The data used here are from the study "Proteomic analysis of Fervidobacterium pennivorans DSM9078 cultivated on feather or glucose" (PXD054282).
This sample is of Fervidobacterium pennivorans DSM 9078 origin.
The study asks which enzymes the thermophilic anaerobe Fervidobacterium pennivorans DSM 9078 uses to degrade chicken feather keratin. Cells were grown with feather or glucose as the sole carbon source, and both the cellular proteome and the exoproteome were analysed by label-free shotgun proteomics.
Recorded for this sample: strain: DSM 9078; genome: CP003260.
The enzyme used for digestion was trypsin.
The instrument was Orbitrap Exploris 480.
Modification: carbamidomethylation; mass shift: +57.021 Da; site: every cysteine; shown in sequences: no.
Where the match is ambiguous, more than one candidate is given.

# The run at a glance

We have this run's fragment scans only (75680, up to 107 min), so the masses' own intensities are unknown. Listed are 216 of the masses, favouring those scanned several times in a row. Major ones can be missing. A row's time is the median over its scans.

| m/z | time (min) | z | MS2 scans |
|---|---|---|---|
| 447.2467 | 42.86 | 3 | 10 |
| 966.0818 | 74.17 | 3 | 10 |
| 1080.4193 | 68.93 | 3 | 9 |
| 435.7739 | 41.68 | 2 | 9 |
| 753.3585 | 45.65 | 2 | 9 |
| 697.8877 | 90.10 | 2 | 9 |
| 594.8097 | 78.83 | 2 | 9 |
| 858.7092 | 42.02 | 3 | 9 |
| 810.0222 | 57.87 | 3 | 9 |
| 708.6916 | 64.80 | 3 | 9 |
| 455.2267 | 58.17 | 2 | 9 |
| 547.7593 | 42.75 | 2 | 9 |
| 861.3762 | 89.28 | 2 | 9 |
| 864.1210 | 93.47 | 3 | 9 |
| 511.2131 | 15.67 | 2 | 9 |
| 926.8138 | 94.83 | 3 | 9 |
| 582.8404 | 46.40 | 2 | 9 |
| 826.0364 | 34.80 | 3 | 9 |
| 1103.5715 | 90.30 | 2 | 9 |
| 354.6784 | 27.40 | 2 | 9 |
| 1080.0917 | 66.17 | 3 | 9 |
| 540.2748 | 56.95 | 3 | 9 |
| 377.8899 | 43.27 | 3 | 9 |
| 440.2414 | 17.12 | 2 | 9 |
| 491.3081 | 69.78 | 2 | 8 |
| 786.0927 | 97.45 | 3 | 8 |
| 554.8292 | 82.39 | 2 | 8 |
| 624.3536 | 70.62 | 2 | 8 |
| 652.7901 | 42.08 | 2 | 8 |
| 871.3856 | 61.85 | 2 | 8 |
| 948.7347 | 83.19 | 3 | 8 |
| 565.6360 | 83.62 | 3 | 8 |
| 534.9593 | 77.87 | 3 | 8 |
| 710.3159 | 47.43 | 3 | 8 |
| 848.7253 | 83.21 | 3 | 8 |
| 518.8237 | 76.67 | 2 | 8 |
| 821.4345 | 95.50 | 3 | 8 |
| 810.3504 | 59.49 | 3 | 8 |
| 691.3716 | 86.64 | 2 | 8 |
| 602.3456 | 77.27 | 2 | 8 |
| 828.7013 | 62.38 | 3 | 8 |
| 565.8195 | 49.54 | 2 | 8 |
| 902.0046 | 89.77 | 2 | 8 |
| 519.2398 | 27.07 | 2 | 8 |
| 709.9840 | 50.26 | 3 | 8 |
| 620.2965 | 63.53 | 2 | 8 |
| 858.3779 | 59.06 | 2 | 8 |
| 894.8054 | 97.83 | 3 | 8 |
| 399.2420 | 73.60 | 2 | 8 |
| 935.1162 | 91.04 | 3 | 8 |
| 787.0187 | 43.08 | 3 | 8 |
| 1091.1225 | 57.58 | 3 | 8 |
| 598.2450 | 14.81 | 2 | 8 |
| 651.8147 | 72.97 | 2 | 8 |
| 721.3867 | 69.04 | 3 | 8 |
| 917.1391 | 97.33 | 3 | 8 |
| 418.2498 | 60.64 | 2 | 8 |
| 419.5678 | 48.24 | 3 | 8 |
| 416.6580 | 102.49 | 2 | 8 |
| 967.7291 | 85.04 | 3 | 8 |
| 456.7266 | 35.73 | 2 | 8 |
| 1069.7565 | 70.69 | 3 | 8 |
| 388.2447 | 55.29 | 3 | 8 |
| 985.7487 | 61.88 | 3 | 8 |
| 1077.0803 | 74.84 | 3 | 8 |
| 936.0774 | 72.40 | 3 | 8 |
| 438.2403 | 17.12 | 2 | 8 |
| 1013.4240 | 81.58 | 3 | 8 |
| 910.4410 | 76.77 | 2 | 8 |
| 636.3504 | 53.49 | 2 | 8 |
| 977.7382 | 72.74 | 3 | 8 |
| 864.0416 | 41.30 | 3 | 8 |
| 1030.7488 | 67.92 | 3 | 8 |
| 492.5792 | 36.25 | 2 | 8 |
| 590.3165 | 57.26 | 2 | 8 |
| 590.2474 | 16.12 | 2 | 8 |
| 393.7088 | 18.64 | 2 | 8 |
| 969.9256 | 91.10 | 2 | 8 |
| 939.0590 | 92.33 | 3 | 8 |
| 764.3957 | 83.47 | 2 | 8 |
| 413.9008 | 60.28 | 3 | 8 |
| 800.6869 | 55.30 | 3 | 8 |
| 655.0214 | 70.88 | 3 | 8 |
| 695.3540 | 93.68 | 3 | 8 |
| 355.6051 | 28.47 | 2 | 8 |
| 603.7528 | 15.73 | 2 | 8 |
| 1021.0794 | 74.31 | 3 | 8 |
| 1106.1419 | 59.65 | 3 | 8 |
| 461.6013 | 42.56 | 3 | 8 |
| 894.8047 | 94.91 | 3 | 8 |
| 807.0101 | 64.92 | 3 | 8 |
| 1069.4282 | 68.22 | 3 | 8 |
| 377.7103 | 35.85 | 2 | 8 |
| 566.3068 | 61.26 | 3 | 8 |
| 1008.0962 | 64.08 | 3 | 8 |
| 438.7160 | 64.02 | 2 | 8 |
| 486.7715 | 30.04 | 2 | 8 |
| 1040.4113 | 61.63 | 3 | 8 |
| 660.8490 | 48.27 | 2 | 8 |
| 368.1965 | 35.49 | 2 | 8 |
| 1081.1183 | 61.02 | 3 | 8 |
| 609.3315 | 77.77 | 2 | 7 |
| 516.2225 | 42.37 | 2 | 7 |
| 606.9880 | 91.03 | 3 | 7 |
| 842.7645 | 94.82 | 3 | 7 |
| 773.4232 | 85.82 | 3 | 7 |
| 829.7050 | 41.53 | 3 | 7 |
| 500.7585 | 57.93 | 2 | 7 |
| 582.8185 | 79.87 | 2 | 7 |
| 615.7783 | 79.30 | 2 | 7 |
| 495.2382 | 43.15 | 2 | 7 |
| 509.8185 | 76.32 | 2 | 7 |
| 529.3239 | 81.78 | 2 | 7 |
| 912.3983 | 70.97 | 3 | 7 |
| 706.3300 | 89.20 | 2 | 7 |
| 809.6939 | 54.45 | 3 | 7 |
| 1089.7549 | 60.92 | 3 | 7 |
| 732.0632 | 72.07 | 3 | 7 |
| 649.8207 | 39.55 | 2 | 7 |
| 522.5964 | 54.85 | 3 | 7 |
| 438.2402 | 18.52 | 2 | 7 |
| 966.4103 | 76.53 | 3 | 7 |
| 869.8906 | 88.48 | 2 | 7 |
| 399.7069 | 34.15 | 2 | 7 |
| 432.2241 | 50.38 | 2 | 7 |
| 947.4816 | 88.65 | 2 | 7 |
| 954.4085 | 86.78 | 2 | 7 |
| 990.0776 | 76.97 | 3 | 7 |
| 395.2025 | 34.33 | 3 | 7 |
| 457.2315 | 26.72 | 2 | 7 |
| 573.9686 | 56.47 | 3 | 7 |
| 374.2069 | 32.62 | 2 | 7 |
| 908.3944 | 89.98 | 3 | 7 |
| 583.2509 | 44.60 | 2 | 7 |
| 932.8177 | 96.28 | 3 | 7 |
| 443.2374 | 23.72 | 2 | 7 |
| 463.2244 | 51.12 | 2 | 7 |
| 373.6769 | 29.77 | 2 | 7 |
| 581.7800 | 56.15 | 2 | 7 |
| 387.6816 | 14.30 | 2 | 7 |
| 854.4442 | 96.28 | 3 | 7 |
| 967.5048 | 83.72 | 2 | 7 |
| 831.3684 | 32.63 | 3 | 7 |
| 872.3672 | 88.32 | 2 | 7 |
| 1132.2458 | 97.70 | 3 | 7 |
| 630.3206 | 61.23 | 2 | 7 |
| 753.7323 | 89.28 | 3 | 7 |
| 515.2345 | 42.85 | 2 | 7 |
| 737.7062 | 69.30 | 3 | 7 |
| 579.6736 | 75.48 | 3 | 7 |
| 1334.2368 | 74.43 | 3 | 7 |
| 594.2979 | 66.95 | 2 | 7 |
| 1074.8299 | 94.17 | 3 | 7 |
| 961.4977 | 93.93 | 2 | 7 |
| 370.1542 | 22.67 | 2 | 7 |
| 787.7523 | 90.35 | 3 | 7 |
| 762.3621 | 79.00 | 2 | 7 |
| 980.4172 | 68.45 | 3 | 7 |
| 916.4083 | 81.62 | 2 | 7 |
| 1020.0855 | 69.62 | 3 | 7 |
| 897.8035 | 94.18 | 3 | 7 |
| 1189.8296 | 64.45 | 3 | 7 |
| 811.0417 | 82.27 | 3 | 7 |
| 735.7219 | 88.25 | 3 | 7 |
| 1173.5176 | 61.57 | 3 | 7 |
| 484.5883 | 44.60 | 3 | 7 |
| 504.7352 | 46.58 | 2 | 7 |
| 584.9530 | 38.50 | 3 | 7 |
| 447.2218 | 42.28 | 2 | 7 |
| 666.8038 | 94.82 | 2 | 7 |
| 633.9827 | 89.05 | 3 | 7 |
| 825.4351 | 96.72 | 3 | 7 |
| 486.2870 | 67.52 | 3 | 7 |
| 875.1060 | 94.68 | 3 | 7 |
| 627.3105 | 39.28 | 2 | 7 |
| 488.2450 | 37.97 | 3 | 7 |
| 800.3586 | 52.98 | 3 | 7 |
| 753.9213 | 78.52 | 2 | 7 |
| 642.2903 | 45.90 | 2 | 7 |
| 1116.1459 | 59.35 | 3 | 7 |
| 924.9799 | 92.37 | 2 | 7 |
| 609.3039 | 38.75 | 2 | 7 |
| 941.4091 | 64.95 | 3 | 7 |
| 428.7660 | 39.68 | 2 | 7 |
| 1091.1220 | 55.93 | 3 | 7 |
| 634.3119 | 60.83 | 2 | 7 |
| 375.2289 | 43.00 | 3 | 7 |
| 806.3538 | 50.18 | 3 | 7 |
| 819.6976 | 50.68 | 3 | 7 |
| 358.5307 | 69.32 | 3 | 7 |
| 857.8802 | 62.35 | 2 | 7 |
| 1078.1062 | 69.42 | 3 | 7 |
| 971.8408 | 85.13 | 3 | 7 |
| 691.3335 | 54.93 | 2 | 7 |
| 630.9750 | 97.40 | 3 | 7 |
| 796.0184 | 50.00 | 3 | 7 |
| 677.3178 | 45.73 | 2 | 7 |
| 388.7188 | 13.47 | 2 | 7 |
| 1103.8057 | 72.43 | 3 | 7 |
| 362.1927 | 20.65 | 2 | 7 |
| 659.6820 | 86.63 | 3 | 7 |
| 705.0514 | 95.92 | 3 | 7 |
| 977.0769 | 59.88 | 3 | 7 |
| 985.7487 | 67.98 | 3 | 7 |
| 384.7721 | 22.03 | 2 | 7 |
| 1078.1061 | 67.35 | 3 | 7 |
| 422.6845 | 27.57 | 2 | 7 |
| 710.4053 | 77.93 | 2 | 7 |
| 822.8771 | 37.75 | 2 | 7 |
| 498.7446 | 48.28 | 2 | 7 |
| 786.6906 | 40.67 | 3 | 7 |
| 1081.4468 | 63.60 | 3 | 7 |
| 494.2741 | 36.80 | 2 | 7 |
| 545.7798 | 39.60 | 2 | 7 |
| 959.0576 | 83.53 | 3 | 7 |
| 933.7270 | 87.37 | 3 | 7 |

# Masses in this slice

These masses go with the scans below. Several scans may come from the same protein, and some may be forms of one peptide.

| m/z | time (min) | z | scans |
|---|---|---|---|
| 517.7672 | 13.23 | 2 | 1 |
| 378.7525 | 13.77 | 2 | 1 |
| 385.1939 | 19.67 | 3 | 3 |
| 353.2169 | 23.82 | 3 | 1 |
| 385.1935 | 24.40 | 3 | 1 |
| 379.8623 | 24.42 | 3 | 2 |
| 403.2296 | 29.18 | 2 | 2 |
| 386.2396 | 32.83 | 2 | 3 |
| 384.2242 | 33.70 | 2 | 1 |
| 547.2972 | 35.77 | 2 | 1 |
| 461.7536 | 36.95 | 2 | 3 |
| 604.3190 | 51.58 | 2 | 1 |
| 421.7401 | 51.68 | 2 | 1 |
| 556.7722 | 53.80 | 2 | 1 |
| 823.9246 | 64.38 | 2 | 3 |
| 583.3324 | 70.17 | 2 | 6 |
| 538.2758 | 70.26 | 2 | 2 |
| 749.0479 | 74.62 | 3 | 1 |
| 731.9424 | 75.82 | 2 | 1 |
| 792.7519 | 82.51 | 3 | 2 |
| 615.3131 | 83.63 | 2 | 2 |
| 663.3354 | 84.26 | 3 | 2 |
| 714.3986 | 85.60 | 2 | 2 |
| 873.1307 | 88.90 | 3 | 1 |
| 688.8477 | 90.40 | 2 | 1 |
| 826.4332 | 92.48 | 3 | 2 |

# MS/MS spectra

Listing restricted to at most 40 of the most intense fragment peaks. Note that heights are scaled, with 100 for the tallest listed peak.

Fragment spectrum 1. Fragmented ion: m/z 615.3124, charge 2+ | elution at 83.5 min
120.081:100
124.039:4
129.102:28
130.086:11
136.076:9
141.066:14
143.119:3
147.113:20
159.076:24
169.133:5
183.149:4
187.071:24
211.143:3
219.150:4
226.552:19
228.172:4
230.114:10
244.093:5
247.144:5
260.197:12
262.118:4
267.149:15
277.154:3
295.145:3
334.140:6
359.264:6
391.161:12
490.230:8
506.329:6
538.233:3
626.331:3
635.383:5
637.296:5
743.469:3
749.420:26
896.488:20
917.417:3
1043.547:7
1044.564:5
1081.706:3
Suggested sequence: GEFFNEFVIK
Assignment confidence: almost certain, 99%
From: Probable glycine dehydrogenase (decarboxylating) subunit 1 (gcvPA, H9UCE7)
Peak labels: F immonium (120.081) | y1-H2O (129.102) | y1-NH3 (130.086) | y1 (147.113) | a2 (159.076) | b2 (187.071) | FV-CO internal (219.150) | NE internal (244.093) | FV internal (247.144) | y2 (260.197) | FN internal (262.118) | FF-CO internal (267.149) | FF internal (295.145) | b3 (334.140) | y3 (359.264) | FNE internal (391.161) | NEFV internal (490.230) | y4 (506.329) | EFFN internal (538.233) | y5 (635.383) | y6 (749.420) | y7 (896.488) | y8 (1043.547)

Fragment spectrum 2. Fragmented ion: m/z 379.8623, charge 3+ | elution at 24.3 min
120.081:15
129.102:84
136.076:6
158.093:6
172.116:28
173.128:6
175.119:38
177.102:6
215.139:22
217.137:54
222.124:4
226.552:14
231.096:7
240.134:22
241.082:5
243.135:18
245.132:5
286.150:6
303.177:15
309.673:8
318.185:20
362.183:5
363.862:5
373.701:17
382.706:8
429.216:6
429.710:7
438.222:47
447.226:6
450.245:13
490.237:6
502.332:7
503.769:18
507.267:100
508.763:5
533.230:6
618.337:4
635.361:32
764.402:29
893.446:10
Suggested sequence: MLEEKGFQR
Assignment confidence: almost certain, 99%
From: Probable glycine dehydrogenase (decarboxylating) subunit 1 (gcvPA, H9UCE7)
Peak labels: F immonium (120.081) | y1-NH3 (158.093) | y1 (175.119) | LE-CO internal (215.139) | a2 (217.137) | LE internal (243.135) | b2 (245.132) | y2-NH3 (286.150) | y2 (303.177) | y5-NH3++ (309.673) | y5++ (318.185) | y6-H2O++ (373.701) | y6++ (382.706) | y7-H2O++ (438.222) | y7++ (447.226) | y3 (450.245) | y4-NH3 (490.237) | y8++ (503.769) | y4 (507.267) | y5-NH3 (618.337) | y5 (635.361) | y6 (764.402) | y7 (893.446)

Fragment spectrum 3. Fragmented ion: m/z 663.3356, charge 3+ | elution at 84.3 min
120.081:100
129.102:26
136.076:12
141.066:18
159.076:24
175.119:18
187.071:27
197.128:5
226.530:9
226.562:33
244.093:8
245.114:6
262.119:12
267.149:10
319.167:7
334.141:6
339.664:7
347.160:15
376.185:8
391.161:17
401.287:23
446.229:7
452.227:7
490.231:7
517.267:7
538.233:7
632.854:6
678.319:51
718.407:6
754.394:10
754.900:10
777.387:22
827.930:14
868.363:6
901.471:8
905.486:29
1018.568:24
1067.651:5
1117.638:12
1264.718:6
Compared with scan 1, the neutral mass is about 758.37 Da heavier. Shared peaks include scan 1's b2 and b3. Shifted by that mass: scan 1's y1 to 905.486 (y7 here), y2 to 1018.568 (y8 here), y3 to 1117.638 (y9 here), y4 to 1264.718 (y10 here).
Suggested sequence: GEFFNEFVIKVPENYR
Assignment confidence: almost certain, 99%
From: Probable glycine dehydrogenase (decarboxylating) subunit 1 (gcvPA, H9UCE7)
Peak labels: F immonium (120.081) | Y immonium (136.076) | a2 (159.076) | y1 (175.119) | b2 (187.071) | VP internal (197.128) | NE internal (244.093) | FN internal (262.119) | b3 (334.141) | y5++ (339.664) | EFV internal (376.185) | FNE internal (391.161) | y3 (452.227) | NEFV internal (490.231) | EFFN internal (538.233) | y10++ (632.854) | y5 (678.319) | y12++ (754.394) | y12++ isotope (754.900) | y6 (777.387) | y13++ (827.930) | y14++ (901.471) | y7 (905.486) | y8 (1018.568) | y9 (1117.638) | y10 (1264.718)

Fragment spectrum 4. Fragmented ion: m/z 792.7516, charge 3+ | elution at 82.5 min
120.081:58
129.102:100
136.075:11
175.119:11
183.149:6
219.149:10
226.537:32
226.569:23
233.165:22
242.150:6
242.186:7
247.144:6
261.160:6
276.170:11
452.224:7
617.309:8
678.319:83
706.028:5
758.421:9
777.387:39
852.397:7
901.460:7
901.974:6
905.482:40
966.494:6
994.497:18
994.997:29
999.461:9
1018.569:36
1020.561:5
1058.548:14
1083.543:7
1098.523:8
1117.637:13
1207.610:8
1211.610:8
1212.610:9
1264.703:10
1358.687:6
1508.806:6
Against scan 3, the neutral mass is about 388.25 Da heavier. Shared peaks include that scan's y3, y5, y6, y7, y8, y9, y10 and y14++.
Suggested sequence: IFKGEFFNEFVIKVPENYR
Assignment confidence: almost certain, 99%
From: Probable glycine dehydrogenase (decarboxylating) subunit 1 (gcvPA, H9UCE7)
Peak labels: F immonium (120.081) | Y immonium (136.075) | y1 (175.119) | FV-CO internal (219.149) | a2 (233.165) | IK internal (242.186) | FV internal (247.144) | b2 (261.160) | FK internal (276.170) | y3 (452.224) | y5 (678.319) | y17+++ (706.028) | y6 (777.387) | y14++ (901.460) | y7 (905.482) | y16++ (994.497) | y16++ isotope (994.997) | y8 (1018.569) | y17++ (1058.548) | y9 (1117.637) | y10 (1264.703) | b11 (1358.687)

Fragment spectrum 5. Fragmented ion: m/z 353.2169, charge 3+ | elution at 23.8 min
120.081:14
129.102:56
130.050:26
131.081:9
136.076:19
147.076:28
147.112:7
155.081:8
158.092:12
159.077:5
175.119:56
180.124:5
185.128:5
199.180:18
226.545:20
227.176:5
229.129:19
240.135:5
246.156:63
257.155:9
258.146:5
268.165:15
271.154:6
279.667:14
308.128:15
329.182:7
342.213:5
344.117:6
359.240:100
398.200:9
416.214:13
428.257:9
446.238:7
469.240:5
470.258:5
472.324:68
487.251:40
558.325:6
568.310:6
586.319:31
Suggested sequence: SAKEAVLIAR
Assignment confidence: almost certain, 99%
From: 2-oxoacid:ferredoxin oxidoreductase, alpha subunit (Ferpe_1631, H9UDU7)
Peak labels: a2 (131.081) | y1-NH3 (158.092) | b2 (159.077) | y1 (175.119) | y3++ (180.124) | IA internal (185.128) | LI-CO internal (199.180) | LI internal (227.176) | y2-NH3 (229.129) | KE-H2O internal (240.135) | y2 (246.156) | KE internal (258.146) | AKE internal (329.182) | y3-NH3 (342.213) | y3 (359.240) | b4-H2O (398.200) | b4 (416.214) | b5-H2O (469.240) | y4 (472.324) | b5 (487.251) | a6 (558.325) | b6-H2O (568.310) | b6 (586.319)

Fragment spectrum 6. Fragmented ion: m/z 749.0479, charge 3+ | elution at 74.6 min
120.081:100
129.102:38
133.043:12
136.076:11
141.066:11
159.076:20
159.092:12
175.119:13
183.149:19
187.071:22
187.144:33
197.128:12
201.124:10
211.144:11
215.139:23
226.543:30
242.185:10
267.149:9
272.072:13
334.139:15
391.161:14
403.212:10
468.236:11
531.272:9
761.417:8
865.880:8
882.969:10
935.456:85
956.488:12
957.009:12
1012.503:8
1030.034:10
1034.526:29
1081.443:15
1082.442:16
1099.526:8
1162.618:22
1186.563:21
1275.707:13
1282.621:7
Against scan 3, the neutral mass is about 257.14 Da heavier. Recurring here: scan 3's b2 and b3. Shifted by that mass, divided by the ion's charge: scan 3's y5 to 935.456 (y7 here), y5++ to 468.236 (y7++ here), y6 to 1034.526 (y8 here), y7 to 1162.618 (y9 here), y8 to 1275.707 (y10 here).
Suggested sequence: GEFFNEFVIKVPENYREK
Assignment confidence: highly likely, 90%
From: Probable glycine dehydrogenase (decarboxylating) subunit 1 (gcvPA, H9UCE7)
Peak labels: F immonium (120.081) | y1-H2O (129.102) | Y immonium (136.076) | a2 (159.076) | b2 (187.071) | VP internal (197.128) | IK internal (242.185) | b3 (334.139) | FNE internal (391.161) | y7++ (468.236) | y12++ (761.417) | y14++ (882.969) | y7 (935.456) | y16++ (1030.034) | y8 (1034.526) | y9 (1162.618) | y10 (1275.707)

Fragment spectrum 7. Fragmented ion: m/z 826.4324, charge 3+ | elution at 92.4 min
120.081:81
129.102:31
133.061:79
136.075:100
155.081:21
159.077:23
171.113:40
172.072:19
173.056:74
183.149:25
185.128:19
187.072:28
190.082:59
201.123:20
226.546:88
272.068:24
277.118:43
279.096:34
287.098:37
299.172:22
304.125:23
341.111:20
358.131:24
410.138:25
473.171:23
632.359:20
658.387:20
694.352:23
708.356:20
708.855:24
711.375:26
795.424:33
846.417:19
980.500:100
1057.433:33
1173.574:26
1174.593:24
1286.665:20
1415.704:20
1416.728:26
Suggested sequence: LANAQNVLVAEM(ox)NLGQYASEVVK
Assignment confidence: highly likely, 90%
From: 2-oxoacid:ferredoxin oxidoreductase, alpha subunit (Ferpe_1631, H9UDU7)
Peak labels: y1-H2O (129.102) | Y immonium (136.075) | b2 (185.128) | b3 (299.172) | y6 (632.359) | b7-NH3 (694.352) | b7 (711.375) | y7 (795.424) | y9 (980.500) | y22-H2O++ (1173.574)

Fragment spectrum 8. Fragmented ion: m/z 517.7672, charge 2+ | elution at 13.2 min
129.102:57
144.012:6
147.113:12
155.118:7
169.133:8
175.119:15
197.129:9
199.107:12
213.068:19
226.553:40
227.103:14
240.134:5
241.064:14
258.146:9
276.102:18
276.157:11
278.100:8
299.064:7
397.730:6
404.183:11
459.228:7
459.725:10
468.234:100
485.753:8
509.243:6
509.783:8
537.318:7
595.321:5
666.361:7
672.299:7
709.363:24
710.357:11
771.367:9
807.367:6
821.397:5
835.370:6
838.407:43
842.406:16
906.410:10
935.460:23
Suggested sequence: VPENYREK
Assignment confidence: almost certain, 99%
From: Probable glycine dehydrogenase (decarboxylating) subunit 1 (gcvPA, H9UCE7)
Peak labels: y1-H2O (129.102) | y1 (147.113) | a2 (169.133) | b2 (197.129) | PE-CO internal (199.107) | PE internal (227.103) | y2-H2O (258.146) | y2 (276.157) | y7-H2O++ (459.228) | y7-NH3++ (459.725) | y7++ (468.234) | y4 (595.321) | y5 (709.363) | y6 (838.407) | y7 (935.460)

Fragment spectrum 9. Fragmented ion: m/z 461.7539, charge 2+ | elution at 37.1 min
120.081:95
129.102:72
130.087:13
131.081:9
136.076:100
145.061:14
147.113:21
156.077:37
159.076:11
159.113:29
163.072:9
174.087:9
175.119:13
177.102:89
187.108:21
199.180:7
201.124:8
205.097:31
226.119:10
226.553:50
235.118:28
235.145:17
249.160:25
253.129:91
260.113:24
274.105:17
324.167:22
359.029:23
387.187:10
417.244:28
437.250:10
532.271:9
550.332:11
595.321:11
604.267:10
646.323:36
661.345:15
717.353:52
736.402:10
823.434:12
Suggested sequence: VSGELIAPH
Assignment confidence: almost certain, 99%
From: 2-oxoacid:ferredoxin oxidoreductase, alpha subunit (Ferpe_1631, H9UDU7)
Peak labels: y1 (156.077) | a2 (159.113) | b2 (187.108) | b3-H2O (226.119) | y2-H2O (235.118) | y2 (253.129) | SGE internal (274.105) | y3 (324.167) | SGEL internal (387.187) | y4 (437.250) | y5 (550.332) | y7 (736.402) | y8 (823.434)

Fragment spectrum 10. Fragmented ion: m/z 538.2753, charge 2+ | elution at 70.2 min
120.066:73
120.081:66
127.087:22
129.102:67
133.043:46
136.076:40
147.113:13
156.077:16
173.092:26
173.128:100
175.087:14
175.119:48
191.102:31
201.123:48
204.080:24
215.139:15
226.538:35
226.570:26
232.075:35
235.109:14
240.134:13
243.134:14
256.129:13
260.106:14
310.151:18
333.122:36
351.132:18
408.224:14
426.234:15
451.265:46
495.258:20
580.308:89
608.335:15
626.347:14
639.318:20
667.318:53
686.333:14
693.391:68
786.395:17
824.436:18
Suggested sequence: SLGPSALVCAT
Assignment confidence: almost certain, 98%
From: Probable glycine dehydrogenase (decarboxylating) subunit 1 (gcvPA, H9UCE7)
Peak labels: y1 (120.066) | C(cam) immonium (133.043) | y2-H2O (173.092) | a2 (173.128) | y2 (191.102) | b2 (201.123) | b3-H2O (240.134) | PSA internal (256.129) | y3-H2O (333.122) | y3 (351.132) | b6-H2O (495.258) | b7-H2O (608.335) | b7 (626.347)

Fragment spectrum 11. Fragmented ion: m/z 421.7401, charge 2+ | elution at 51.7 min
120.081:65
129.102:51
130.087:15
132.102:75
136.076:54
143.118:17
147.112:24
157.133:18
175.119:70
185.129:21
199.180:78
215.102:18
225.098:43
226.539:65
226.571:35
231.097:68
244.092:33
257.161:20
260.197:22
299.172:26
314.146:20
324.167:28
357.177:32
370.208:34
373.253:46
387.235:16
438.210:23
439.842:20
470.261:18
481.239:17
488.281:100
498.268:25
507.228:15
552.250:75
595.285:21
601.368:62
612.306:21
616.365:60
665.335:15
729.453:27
Suggested sequence: LANAQNVL
Assignment confidence: almost certain, 99%
From: 2-oxoacid:ferredoxin oxidoreductase, alpha subunit (Ferpe_1631, H9UDU7)
Peak labels: y1 (132.102) | a2 (157.133) | b2 (185.129) | b3 (299.172) | b4 (370.208) | b5-NH3 (481.239) | b5 (498.268) | b6-NH3 (595.285) | b6 (612.306)

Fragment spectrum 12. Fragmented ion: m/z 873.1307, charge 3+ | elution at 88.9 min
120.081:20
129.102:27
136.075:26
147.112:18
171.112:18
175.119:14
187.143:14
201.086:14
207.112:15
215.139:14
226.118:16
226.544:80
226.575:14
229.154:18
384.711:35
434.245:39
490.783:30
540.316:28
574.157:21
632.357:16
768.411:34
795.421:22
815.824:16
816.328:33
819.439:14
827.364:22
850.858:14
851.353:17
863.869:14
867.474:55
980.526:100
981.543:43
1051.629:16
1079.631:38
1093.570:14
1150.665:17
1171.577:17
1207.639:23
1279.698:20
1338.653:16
Suggested sequence: RLANAQNVLVAEMNLGQYASEVVK
Assignment confidence: almost certain, 99%
From: 2-oxoacid:ferredoxin oxidoreductase, alpha subunit (Ferpe_1631, H9UDU7)
Peak labels: y1-H2O (129.102) | Y immonium (136.075) | y1 (147.112) | VA internal (171.112) | AE internal (201.086) | y2-NH3 (229.154) | b7++ (384.711) | b8++ (434.245) | b9++ (490.783) | b10++ (540.316) | y6 (632.357) | b7 (768.411) | y7 (795.421) | b15++ (819.439) | b8 (867.474) | a10 (1051.629) | b10 (1079.631) | y10 (1093.570) | b11 (1150.665) | y11 (1207.639) | b12 (1279.698) | y12 (1338.653)

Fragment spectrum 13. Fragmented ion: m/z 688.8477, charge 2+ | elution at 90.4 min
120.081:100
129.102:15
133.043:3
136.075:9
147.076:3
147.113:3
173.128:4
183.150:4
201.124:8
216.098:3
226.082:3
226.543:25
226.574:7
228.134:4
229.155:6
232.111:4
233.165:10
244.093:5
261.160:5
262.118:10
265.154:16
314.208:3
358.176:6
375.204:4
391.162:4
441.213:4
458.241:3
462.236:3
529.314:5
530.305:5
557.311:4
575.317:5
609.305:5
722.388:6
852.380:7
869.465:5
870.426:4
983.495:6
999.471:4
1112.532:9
Suggested sequence: IFKGEFFNEFV
Assignment confidence: almost certain, 99%
From: Probable glycine dehydrogenase (decarboxylating) subunit 1 (gcvPA, H9UCE7)
Peak labels: F immonium (120.081) | NE-CO internal (216.098) | NE-H2O internal (226.082) | a2 (233.165) | NE internal (244.093) | b2 (261.160) | FN internal (262.118) | y2 (265.154) | FNE internal (391.162) | FKGE internal (462.236) | b5-H2O (557.311) | b5 (575.317) | b6 (722.388) | b7 (869.465) | b8 (983.495) | b9 (1112.532)

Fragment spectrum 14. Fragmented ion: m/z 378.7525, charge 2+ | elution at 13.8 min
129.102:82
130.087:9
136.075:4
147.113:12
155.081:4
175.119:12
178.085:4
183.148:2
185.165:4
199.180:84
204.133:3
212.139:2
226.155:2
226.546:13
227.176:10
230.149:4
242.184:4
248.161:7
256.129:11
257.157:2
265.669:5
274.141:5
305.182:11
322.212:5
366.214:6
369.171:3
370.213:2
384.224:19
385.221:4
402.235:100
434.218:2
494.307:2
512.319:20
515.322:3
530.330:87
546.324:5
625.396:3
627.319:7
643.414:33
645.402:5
Suggested sequence: LIKPGTK
Assignment confidence: almost certain, 98%
From: 2-oxoacid:ferredoxin oxidoreductase, alpha subunit (Ferpe_1631, H9UDU7)
Peak labels: y1-H2O (129.102) | y1-NH3 (130.087) | y1 (147.113) | PG internal (155.081) | a2 (199.180) | KP internal (226.155) | b2 (227.176) | y2-H2O (230.149) | IK internal (242.184) | y2 (248.161) | PGT internal (256.129) | y5-NH3++ (257.157) | y5++ (265.669) | y3 (305.182) | y6++ (322.212) | y4-H2O (384.224) | y4 (402.235) | y5-H2O (512.319) | y5 (530.330) | y6 (643.414)

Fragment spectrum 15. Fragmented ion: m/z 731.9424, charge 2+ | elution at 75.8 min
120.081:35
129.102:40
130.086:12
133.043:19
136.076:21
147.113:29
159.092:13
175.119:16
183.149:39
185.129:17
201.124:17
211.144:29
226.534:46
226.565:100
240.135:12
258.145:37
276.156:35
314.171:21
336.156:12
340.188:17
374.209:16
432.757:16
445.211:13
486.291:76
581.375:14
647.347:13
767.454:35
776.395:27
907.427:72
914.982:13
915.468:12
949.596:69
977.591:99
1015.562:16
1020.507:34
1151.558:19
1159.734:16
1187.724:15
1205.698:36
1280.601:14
Suggested sequence: RPITIWPIPIEK
Assignment confidence: almost certain, 99%
From: 2-oxoacid:ferredoxin oxidoreductase, alpha subunit (Ferpe_1631, H9UDU7)
Peak labels: y1-H2O (129.102) | y1-NH3 (130.086) | y1 (147.113) | W immonium (159.092) | y2-H2O (258.145) | y2 (276.156) | PIE internal (340.188) | b7++ (432.757) | y4 (486.291) | b5 (581.375) | b6 (767.454) | a8 (949.596) | b8 (977.591) | a10 (1159.734) | b10 (1187.724)

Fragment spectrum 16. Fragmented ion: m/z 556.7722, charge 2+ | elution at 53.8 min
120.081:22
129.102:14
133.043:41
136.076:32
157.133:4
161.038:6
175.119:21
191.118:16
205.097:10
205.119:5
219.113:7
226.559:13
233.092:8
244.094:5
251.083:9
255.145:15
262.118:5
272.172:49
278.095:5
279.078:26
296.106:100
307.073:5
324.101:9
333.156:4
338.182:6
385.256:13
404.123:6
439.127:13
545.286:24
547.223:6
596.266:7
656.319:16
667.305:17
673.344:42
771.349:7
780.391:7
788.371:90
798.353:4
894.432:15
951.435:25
Suggested sequence: AFNLAEEYR
Assignment confidence: almost certain, 99%
From: 2-oxoacid:ferredoxin oxidoreductase, alpha subunit (Ferpe_1631, H9UDU7)
Peak labels: F immonium (120.081) | Y immonium (136.076) | y1 (175.119) | a2 (191.118) | b2 (219.113) | b3 (333.156) | y2 (338.182) | y4 (596.266) | y5 (667.305) | y6 (780.391) | y7 (894.432)

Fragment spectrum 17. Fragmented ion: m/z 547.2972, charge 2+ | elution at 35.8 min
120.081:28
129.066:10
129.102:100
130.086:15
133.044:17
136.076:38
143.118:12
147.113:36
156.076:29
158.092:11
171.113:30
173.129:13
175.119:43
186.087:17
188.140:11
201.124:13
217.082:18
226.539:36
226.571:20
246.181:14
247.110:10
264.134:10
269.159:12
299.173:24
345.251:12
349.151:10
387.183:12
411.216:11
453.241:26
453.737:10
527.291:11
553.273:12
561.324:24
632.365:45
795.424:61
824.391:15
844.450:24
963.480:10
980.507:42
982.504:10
Relative to scan 12, the neutral mass is about 1523.79 Da lighter. Shared peaks include scan 12's y1, y6 and y7.
Suggested sequence: LGQYASEVVK
Assignment confidence: almost certain, 99%
From: 2-oxoacid:ferredoxin oxidoreductase, alpha subunit (Ferpe_1631, H9UDU7)
Peak labels: y1-H2O (129.102) | y1-NH3 (130.086) | Y immonium (136.076) | a2 (143.118) | y1 (147.113) | GQ-CO internal (158.092) | b2 (171.113) | GQ internal (186.087) | SE internal (217.082) | y2 (246.181) | b3 (299.173) | y3 (345.251) | GQY internal (349.151) | y8-H2O++ (453.241) | y8-NH3++ (453.737) | y5 (561.324) | y6 (632.365) | y7 (795.424) | y9-NH3 (963.480) | y9 (980.507)

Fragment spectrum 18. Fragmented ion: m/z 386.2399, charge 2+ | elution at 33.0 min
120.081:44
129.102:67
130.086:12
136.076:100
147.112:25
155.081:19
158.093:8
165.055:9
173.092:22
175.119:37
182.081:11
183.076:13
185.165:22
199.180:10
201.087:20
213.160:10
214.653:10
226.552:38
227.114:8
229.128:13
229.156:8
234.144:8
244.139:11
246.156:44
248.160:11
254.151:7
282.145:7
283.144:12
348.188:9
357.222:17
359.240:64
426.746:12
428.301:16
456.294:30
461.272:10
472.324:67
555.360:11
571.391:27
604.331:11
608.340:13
Relative to scan 5, the neutral mass is about 286.16 Da lighter. Recurring here: scan 5's y1, y2, y3 and y4. Shifted by that mass: that scan's b5 to 201.087 (b2 here).
Suggested sequence: EAVLIAR
Assignment confidence: almost certain, 99%
From: 2-oxoacid:ferredoxin oxidoreductase, alpha subunit (Ferpe_1631, H9UDU7)
Peak labels: y1-NH3 (158.093) | a2 (173.092) | y1 (175.119) | b2-H2O (183.076) | b2 (201.087) | y2-NH3 (229.128) | y2 (246.156) | b3-H2O (282.145) | y3 (359.240) | y4 (472.324) | y5 (571.391)
Looks chimeric with: SRLVVENLTK [z=3] - y1 (147.112) | b2 (244.139) | y2 (248.160) | b3 (357.222) | b4 (456.294) | b5 (555.360) | y5 (604.331)

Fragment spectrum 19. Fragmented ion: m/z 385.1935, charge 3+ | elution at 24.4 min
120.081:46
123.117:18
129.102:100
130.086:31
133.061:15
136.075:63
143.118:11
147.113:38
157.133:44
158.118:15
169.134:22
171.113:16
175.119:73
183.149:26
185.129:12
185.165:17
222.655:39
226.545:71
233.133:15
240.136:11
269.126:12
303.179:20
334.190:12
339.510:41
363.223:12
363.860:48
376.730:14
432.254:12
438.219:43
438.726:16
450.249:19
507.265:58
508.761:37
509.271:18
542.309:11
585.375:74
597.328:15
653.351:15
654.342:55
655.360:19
Compared with scan 2, the neutral mass is about 15.99 Da heavier. Recurring here: scan 2's y1, y2, y3 and y4.
Suggested sequence: M(ox)LEEKGFQR
Assignment confidence: almost certain, 98%
From: Probable glycine dehydrogenase (decarboxylating) subunit 1 (gcvPA, H9UCE7)
Peak labels: F immonium (120.081) | y1 (175.119) | a2 (233.133) | y2 (303.179) | prec-CH4SO+++ (363.860) | y7-H2O++ (438.219) | y3 (450.249) | y4 (507.265)

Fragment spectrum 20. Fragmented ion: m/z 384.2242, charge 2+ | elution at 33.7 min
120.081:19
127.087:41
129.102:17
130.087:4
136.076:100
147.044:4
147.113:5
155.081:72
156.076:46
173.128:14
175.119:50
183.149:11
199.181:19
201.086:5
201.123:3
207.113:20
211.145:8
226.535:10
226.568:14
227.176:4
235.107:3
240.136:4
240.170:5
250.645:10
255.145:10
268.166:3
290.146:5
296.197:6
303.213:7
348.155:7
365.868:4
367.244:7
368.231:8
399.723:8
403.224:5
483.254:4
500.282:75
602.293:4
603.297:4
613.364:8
Suggested sequence: GPIPIDR
Assignment confidence: highly likely, 95%
From: Probable glycine dehydrogenase (decarboxylating) subunit 1 (gcvPA, H9UCE7)
Peak labels: a2 (127.087) | b2 (155.081) | y1 (175.119) | PI-CO internal (183.149) | PI internal (211.145) | a3 (240.170) | y4++ (250.645) | b3 (268.166) | y2 (290.146) | y4-NH3 (483.254) | y4 (500.282) | y5 (613.364)

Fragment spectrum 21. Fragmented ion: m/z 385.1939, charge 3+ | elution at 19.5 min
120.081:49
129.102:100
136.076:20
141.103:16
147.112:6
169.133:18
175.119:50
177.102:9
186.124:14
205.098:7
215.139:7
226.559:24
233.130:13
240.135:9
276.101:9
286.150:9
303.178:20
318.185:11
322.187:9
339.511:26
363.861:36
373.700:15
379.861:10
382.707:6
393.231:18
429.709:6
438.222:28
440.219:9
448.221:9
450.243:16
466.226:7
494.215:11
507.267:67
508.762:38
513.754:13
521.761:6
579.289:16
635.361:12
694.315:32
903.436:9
The same precursor as scan 19, but 5 min earlier. The peaks in common include scan 19's y1, y2, y3 and y4.
Suggested sequence: M(ox)LEEKGFQR
Assignment confidence: almost certain, 99%
From: Probable glycine dehydrogenase (decarboxylating) subunit 1 (gcvPA, H9UCE7)
Peak labels: F immonium (120.081) | y1 (175.119) | a2 (233.130) | y2-NH3 (286.150) | y2 (303.178) | y5++ (318.185) | prec-CH4SO+++ (363.861) | y6-H2O++ (373.700) | y6++ (382.707) | y7-H2O++ (438.222) | y3 (450.243) | y4 (507.267) | y5 (635.361)

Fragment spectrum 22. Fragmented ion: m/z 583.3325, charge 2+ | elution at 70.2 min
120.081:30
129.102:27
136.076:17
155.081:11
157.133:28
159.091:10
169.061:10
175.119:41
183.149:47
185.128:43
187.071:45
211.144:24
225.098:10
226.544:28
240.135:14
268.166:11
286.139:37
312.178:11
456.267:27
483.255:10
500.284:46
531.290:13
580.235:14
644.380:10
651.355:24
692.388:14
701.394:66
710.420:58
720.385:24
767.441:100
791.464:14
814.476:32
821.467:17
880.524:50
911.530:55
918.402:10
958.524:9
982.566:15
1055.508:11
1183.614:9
Suggested sequence: EGVLGPIPIDR
Assignment confidence: almost certain, 99%
From: Probable glycine dehydrogenase (decarboxylating) subunit 1 (gcvPA, H9UCE7)
Peak labels: b2-H2O (169.061) | y1 (175.119) | b2 (187.071) | LGP internal (268.166) | b3 (286.139) | y4-NH3 (483.255) | y4 (500.284) | y6 (710.420) | y7 (767.441) | y8 (880.524)
Looks chimeric with: ALAPLGIEINR [z=2] - b2 (185.128) | y4 (531.290) | y6 (701.394) | y7 (814.476) | y8 (911.530) | y9 (982.566)

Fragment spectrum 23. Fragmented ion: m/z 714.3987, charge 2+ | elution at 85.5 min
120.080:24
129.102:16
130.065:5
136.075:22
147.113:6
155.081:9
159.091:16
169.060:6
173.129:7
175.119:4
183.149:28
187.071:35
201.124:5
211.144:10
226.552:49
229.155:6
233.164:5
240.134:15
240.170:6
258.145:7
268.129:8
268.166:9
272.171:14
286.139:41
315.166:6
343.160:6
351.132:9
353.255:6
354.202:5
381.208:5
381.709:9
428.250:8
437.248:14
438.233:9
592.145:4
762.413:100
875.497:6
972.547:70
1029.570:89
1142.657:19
Against scan 22, this peptide measures about 262.13 Da heavier. Shared peaks include scan 22's b2 and b3. Shifted by that mass: that scan's y1 to 437.248 (y3 here), y4 to 762.413 (y6 here), y6 to 972.547 (y8 here), y7 to 1029.570 (y9 here), y8 to 1142.657 (y10 here).
Suggested sequence: EGVLGPIPIDRVY
Assignment confidence: almost certain, 99%
From: Probable glycine dehydrogenase (decarboxylating) subunit 1 (gcvPA, H9UCE7)
Peak labels: Y immonium (136.075) | GP internal (155.081) | b2-H2O (169.060) | PI-CO internal (183.149) | b2 (187.071) | PI internal (211.144) | a3 (258.145) | b3-H2O (268.129) | LGP internal (268.166) | b3 (286.139) | b4-H2O (381.208) | y6++ (381.709) | y3 (437.248) | b5-H2O (438.233) | y6 (762.413) | y7 (875.497) | y8 (972.547) | y9 (1029.570) | y10 (1142.657)

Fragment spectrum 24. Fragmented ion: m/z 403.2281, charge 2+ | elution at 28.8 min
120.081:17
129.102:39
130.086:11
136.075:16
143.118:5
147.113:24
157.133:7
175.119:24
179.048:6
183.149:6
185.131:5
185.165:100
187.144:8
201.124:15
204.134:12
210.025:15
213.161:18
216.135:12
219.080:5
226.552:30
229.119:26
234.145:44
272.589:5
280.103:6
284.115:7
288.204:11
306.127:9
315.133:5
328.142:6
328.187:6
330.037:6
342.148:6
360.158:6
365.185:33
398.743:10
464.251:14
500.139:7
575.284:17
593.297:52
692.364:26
Suggested sequence: LVEVMSK
Assignment confidence: highly likely, 95%
From: Probable glycine dehydrogenase (decarboxylating) subunit 1 (gcvPA, H9UCE7)
Peak labels: y1-H2O (129.102) | y1-NH3 (130.086) | y1 (147.113) | a2 (185.165) | VE-CO internal (201.124) | b2 (213.161) | y2-H2O (216.135) | MS internal (219.080) | VE internal (229.119) | y2 (234.145) | VEV internal (328.187) | EVM-H2O internal (342.148) | EVM internal (360.158) | y3 (365.185) | y4 (464.251) | y5-H2O (575.284) | y5 (593.297) | y6 (692.364)

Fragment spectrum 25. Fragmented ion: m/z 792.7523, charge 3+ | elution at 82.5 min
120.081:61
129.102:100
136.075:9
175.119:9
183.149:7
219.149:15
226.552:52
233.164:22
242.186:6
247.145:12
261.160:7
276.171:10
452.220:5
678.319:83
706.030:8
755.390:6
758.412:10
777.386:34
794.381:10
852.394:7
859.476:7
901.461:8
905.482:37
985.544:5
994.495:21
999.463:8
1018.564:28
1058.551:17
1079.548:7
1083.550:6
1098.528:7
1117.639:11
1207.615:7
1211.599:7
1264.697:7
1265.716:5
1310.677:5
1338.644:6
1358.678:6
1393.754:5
The same precursor as scan 4 and at about the same time. Recurring here: scan 4's y7, y8, y9, y10, y14++, y16++, y17++ and y17+++.
Suggested sequence: IFKGEFFNEFVIKVPENYR
Assignment confidence: almost certain, 99%
From: Probable glycine dehydrogenase (decarboxylating) subunit 1 (gcvPA, H9UCE7)
Peak labels: F immonium (120.081) | Y immonium (136.075) | y1 (175.119) | FV-CO internal (219.149) | a2 (233.164) | IK internal (242.186) | FV internal (247.145) | b2 (261.160) | FK internal (276.171) | y3 (452.220) | y5 (678.319) | y17+++ (706.030) | y6 (777.386) | y14++ (901.461) | y7 (905.482) | y16++ (994.495) | y8 (1018.564) | y17++ (1058.551) | y9 (1117.639) | y10 (1264.697) | b11 (1358.678) | y11 (1393.754)

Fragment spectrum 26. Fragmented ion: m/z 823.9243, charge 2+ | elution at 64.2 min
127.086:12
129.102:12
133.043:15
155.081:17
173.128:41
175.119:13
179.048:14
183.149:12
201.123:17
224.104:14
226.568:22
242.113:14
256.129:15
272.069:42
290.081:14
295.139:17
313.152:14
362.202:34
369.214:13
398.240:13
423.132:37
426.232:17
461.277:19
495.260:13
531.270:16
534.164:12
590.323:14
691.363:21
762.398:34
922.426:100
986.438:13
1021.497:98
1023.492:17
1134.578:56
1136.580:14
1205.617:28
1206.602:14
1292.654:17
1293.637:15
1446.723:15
Compared with scan 10, the neutral mass is about 571.30 Da heavier. The peaks in common include scan 10's b2. Moved by the same mass: scan 10's y1 to 691.363 (y6 here), y2 to 762.398 (y7 here), y3 to 922.426 (y8 here).
Suggested sequence: SLGPSALVCATEVNTK
Assignment confidence: almost certain, 99%
From: Probable glycine dehydrogenase (decarboxylating) subunit 1 (gcvPA, H9UCE7)
Peak labels: GP-CO internal (127.086) | y1-H2O (129.102) | C(cam) immonium (133.043) | GP internal (155.081) | a2 (173.128) | b2 (201.123) | GPS-H2O internal (224.104) | GPS internal (242.113) | PSA internal (256.129) | GPSA internal (313.152) | y3 (362.202) | PSAL internal (369.214) | y4 (461.277) | b6-H2O (495.260) | y6 (691.363) | y7 (762.398) | y8 (922.426) | y9 (1021.497) | y10 (1134.578) | y11 (1205.617) | y12 (1292.654) | y14 (1446.723)

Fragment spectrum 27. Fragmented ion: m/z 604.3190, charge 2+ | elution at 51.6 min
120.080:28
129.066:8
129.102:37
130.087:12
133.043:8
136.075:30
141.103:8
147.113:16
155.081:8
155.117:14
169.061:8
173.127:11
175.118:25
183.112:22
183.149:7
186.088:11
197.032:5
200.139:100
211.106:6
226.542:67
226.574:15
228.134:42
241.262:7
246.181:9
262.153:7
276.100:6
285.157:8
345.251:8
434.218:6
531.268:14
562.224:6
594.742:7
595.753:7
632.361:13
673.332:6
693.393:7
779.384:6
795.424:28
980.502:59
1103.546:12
Compared with scan 17, this peptide measures about 114.04 Da heavier. Shared peaks include scan 17's y1, y2, y3, y6, y7 and y9. Shifted by that mass: scan 17's b2 to 285.157 (b3 here).
Suggested sequence: NLGQYASEVVK
Assignment confidence: almost certain, 99%
From: 2-oxoacid:ferredoxin oxidoreductase, alpha subunit (Ferpe_1631, H9UDU7)
Peak labels: y1-H2O (129.102) | y1-NH3 (130.087) | Y immonium (136.075) | y1 (147.113) | GQ internal (186.088) | a2 (200.139) | b2-NH3 (211.106) | b2 (228.134) | y2 (246.181) | b3 (285.157) | y3 (345.251) | y6 (632.361) | y7 (795.424) | y9 (980.502)

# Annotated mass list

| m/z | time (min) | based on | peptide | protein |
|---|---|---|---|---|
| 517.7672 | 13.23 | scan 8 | VPENYREK | gcvPA |
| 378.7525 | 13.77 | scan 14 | LIKPGTK | 2-oxoacid:ferredoxin oxidoreductase, alpha subunit (H9UDU7) |
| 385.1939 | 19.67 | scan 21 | M(ox)LEEKGFQR | gcvPA |
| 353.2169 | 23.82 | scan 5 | SAKEAVLIAR | 2-oxoacid:ferredoxin oxidoreductase, alpha subunit (H9UDU7) |
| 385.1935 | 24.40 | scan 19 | M(ox)LEEKGFQR | gcvPA |
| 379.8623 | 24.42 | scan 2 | MLEEKGFQR | gcvPA |
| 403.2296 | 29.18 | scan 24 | LVEVMSK | gcvPA |
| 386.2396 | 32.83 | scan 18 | EAVLIAR | 2-oxoacid:ferredoxin oxidoreductase, alpha subunit (H9UDU7) |
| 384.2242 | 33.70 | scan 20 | GPIPIDR | gcvPA |
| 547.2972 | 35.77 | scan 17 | LGQYASEVVK | 2-oxoacid:ferredoxin oxidoreductase, alpha subunit (H9UDU7) |
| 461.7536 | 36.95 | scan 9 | VSGELIAPH | 2-oxoacid:ferredoxin oxidoreductase, alpha subunit (H9UDU7) |
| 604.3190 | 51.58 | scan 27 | NLGQYASEVVK | 2-oxoacid:ferredoxin oxidoreductase, alpha subunit (H9UDU7) |
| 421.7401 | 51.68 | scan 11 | LANAQNVL | 2-oxoacid:ferredoxin oxidoreductase, alpha subunit (H9UDU7) |
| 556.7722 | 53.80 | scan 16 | AFNLAEEYR | 2-oxoacid:ferredoxin oxidoreductase, alpha subunit (H9UDU7) |
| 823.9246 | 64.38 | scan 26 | SLGPSALVCATEVNTK | gcvPA |
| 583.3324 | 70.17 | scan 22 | EGVLGPIPIDR | gcvPA |
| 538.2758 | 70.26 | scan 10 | SLGPSALVCAT | gcvPA |
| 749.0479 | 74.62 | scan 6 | GEFFNEFVIKVPENYREK | gcvPA |
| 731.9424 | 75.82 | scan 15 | RPITIWPIPIEK | 2-oxoacid:ferredoxin oxidoreductase, alpha subunit (H9UDU7) |
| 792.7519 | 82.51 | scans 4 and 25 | IFKGEFFNEFVIKVPENYR | gcvPA |
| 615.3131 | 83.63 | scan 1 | GEFFNEFVIK | gcvPA |
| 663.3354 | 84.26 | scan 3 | GEFFNEFVIKVPENYR | gcvPA |
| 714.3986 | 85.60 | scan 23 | EGVLGPIPIDRVY | gcvPA |
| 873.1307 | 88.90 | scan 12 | RLANAQNVLVAEMNLGQYASEVVK | 2-oxoacid:ferredoxin oxidoreductase, alpha subunit (H9UDU7) |
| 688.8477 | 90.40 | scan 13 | IFKGEFFNEFV | gcvPA |
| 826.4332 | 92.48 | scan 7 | LANAQNVLVAEM(ox)NLGQYASEVVK | 2-oxoacid:ferredoxin oxidoreductase, alpha subunit (H9UDU7) |

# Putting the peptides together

- Scans 1, 2, 3, 4, 6, 8, 10, 13, 19, 20, 21, 22, 23, 24, 25 and 26: 13 peptides of Probable glycine dehydrogenase (decarboxylating) subunit 1 (gcvPA, H9UCE7). These scans cover residues 367-396, 403-415, 417-432 and 438-444 of its 444 residues.
- Scans 5, 7, 9, 11, 12, 14, 15, 16, 17, 18 and 27: 11 peptides of 2-oxoacid:ferredoxin oxidoreductase, alpha subunit (Ferpe_1631, H9UDU7). These scans cover residues 157-165, 294-303, 313-324, 328-358 and 365-373 of its 389 residues.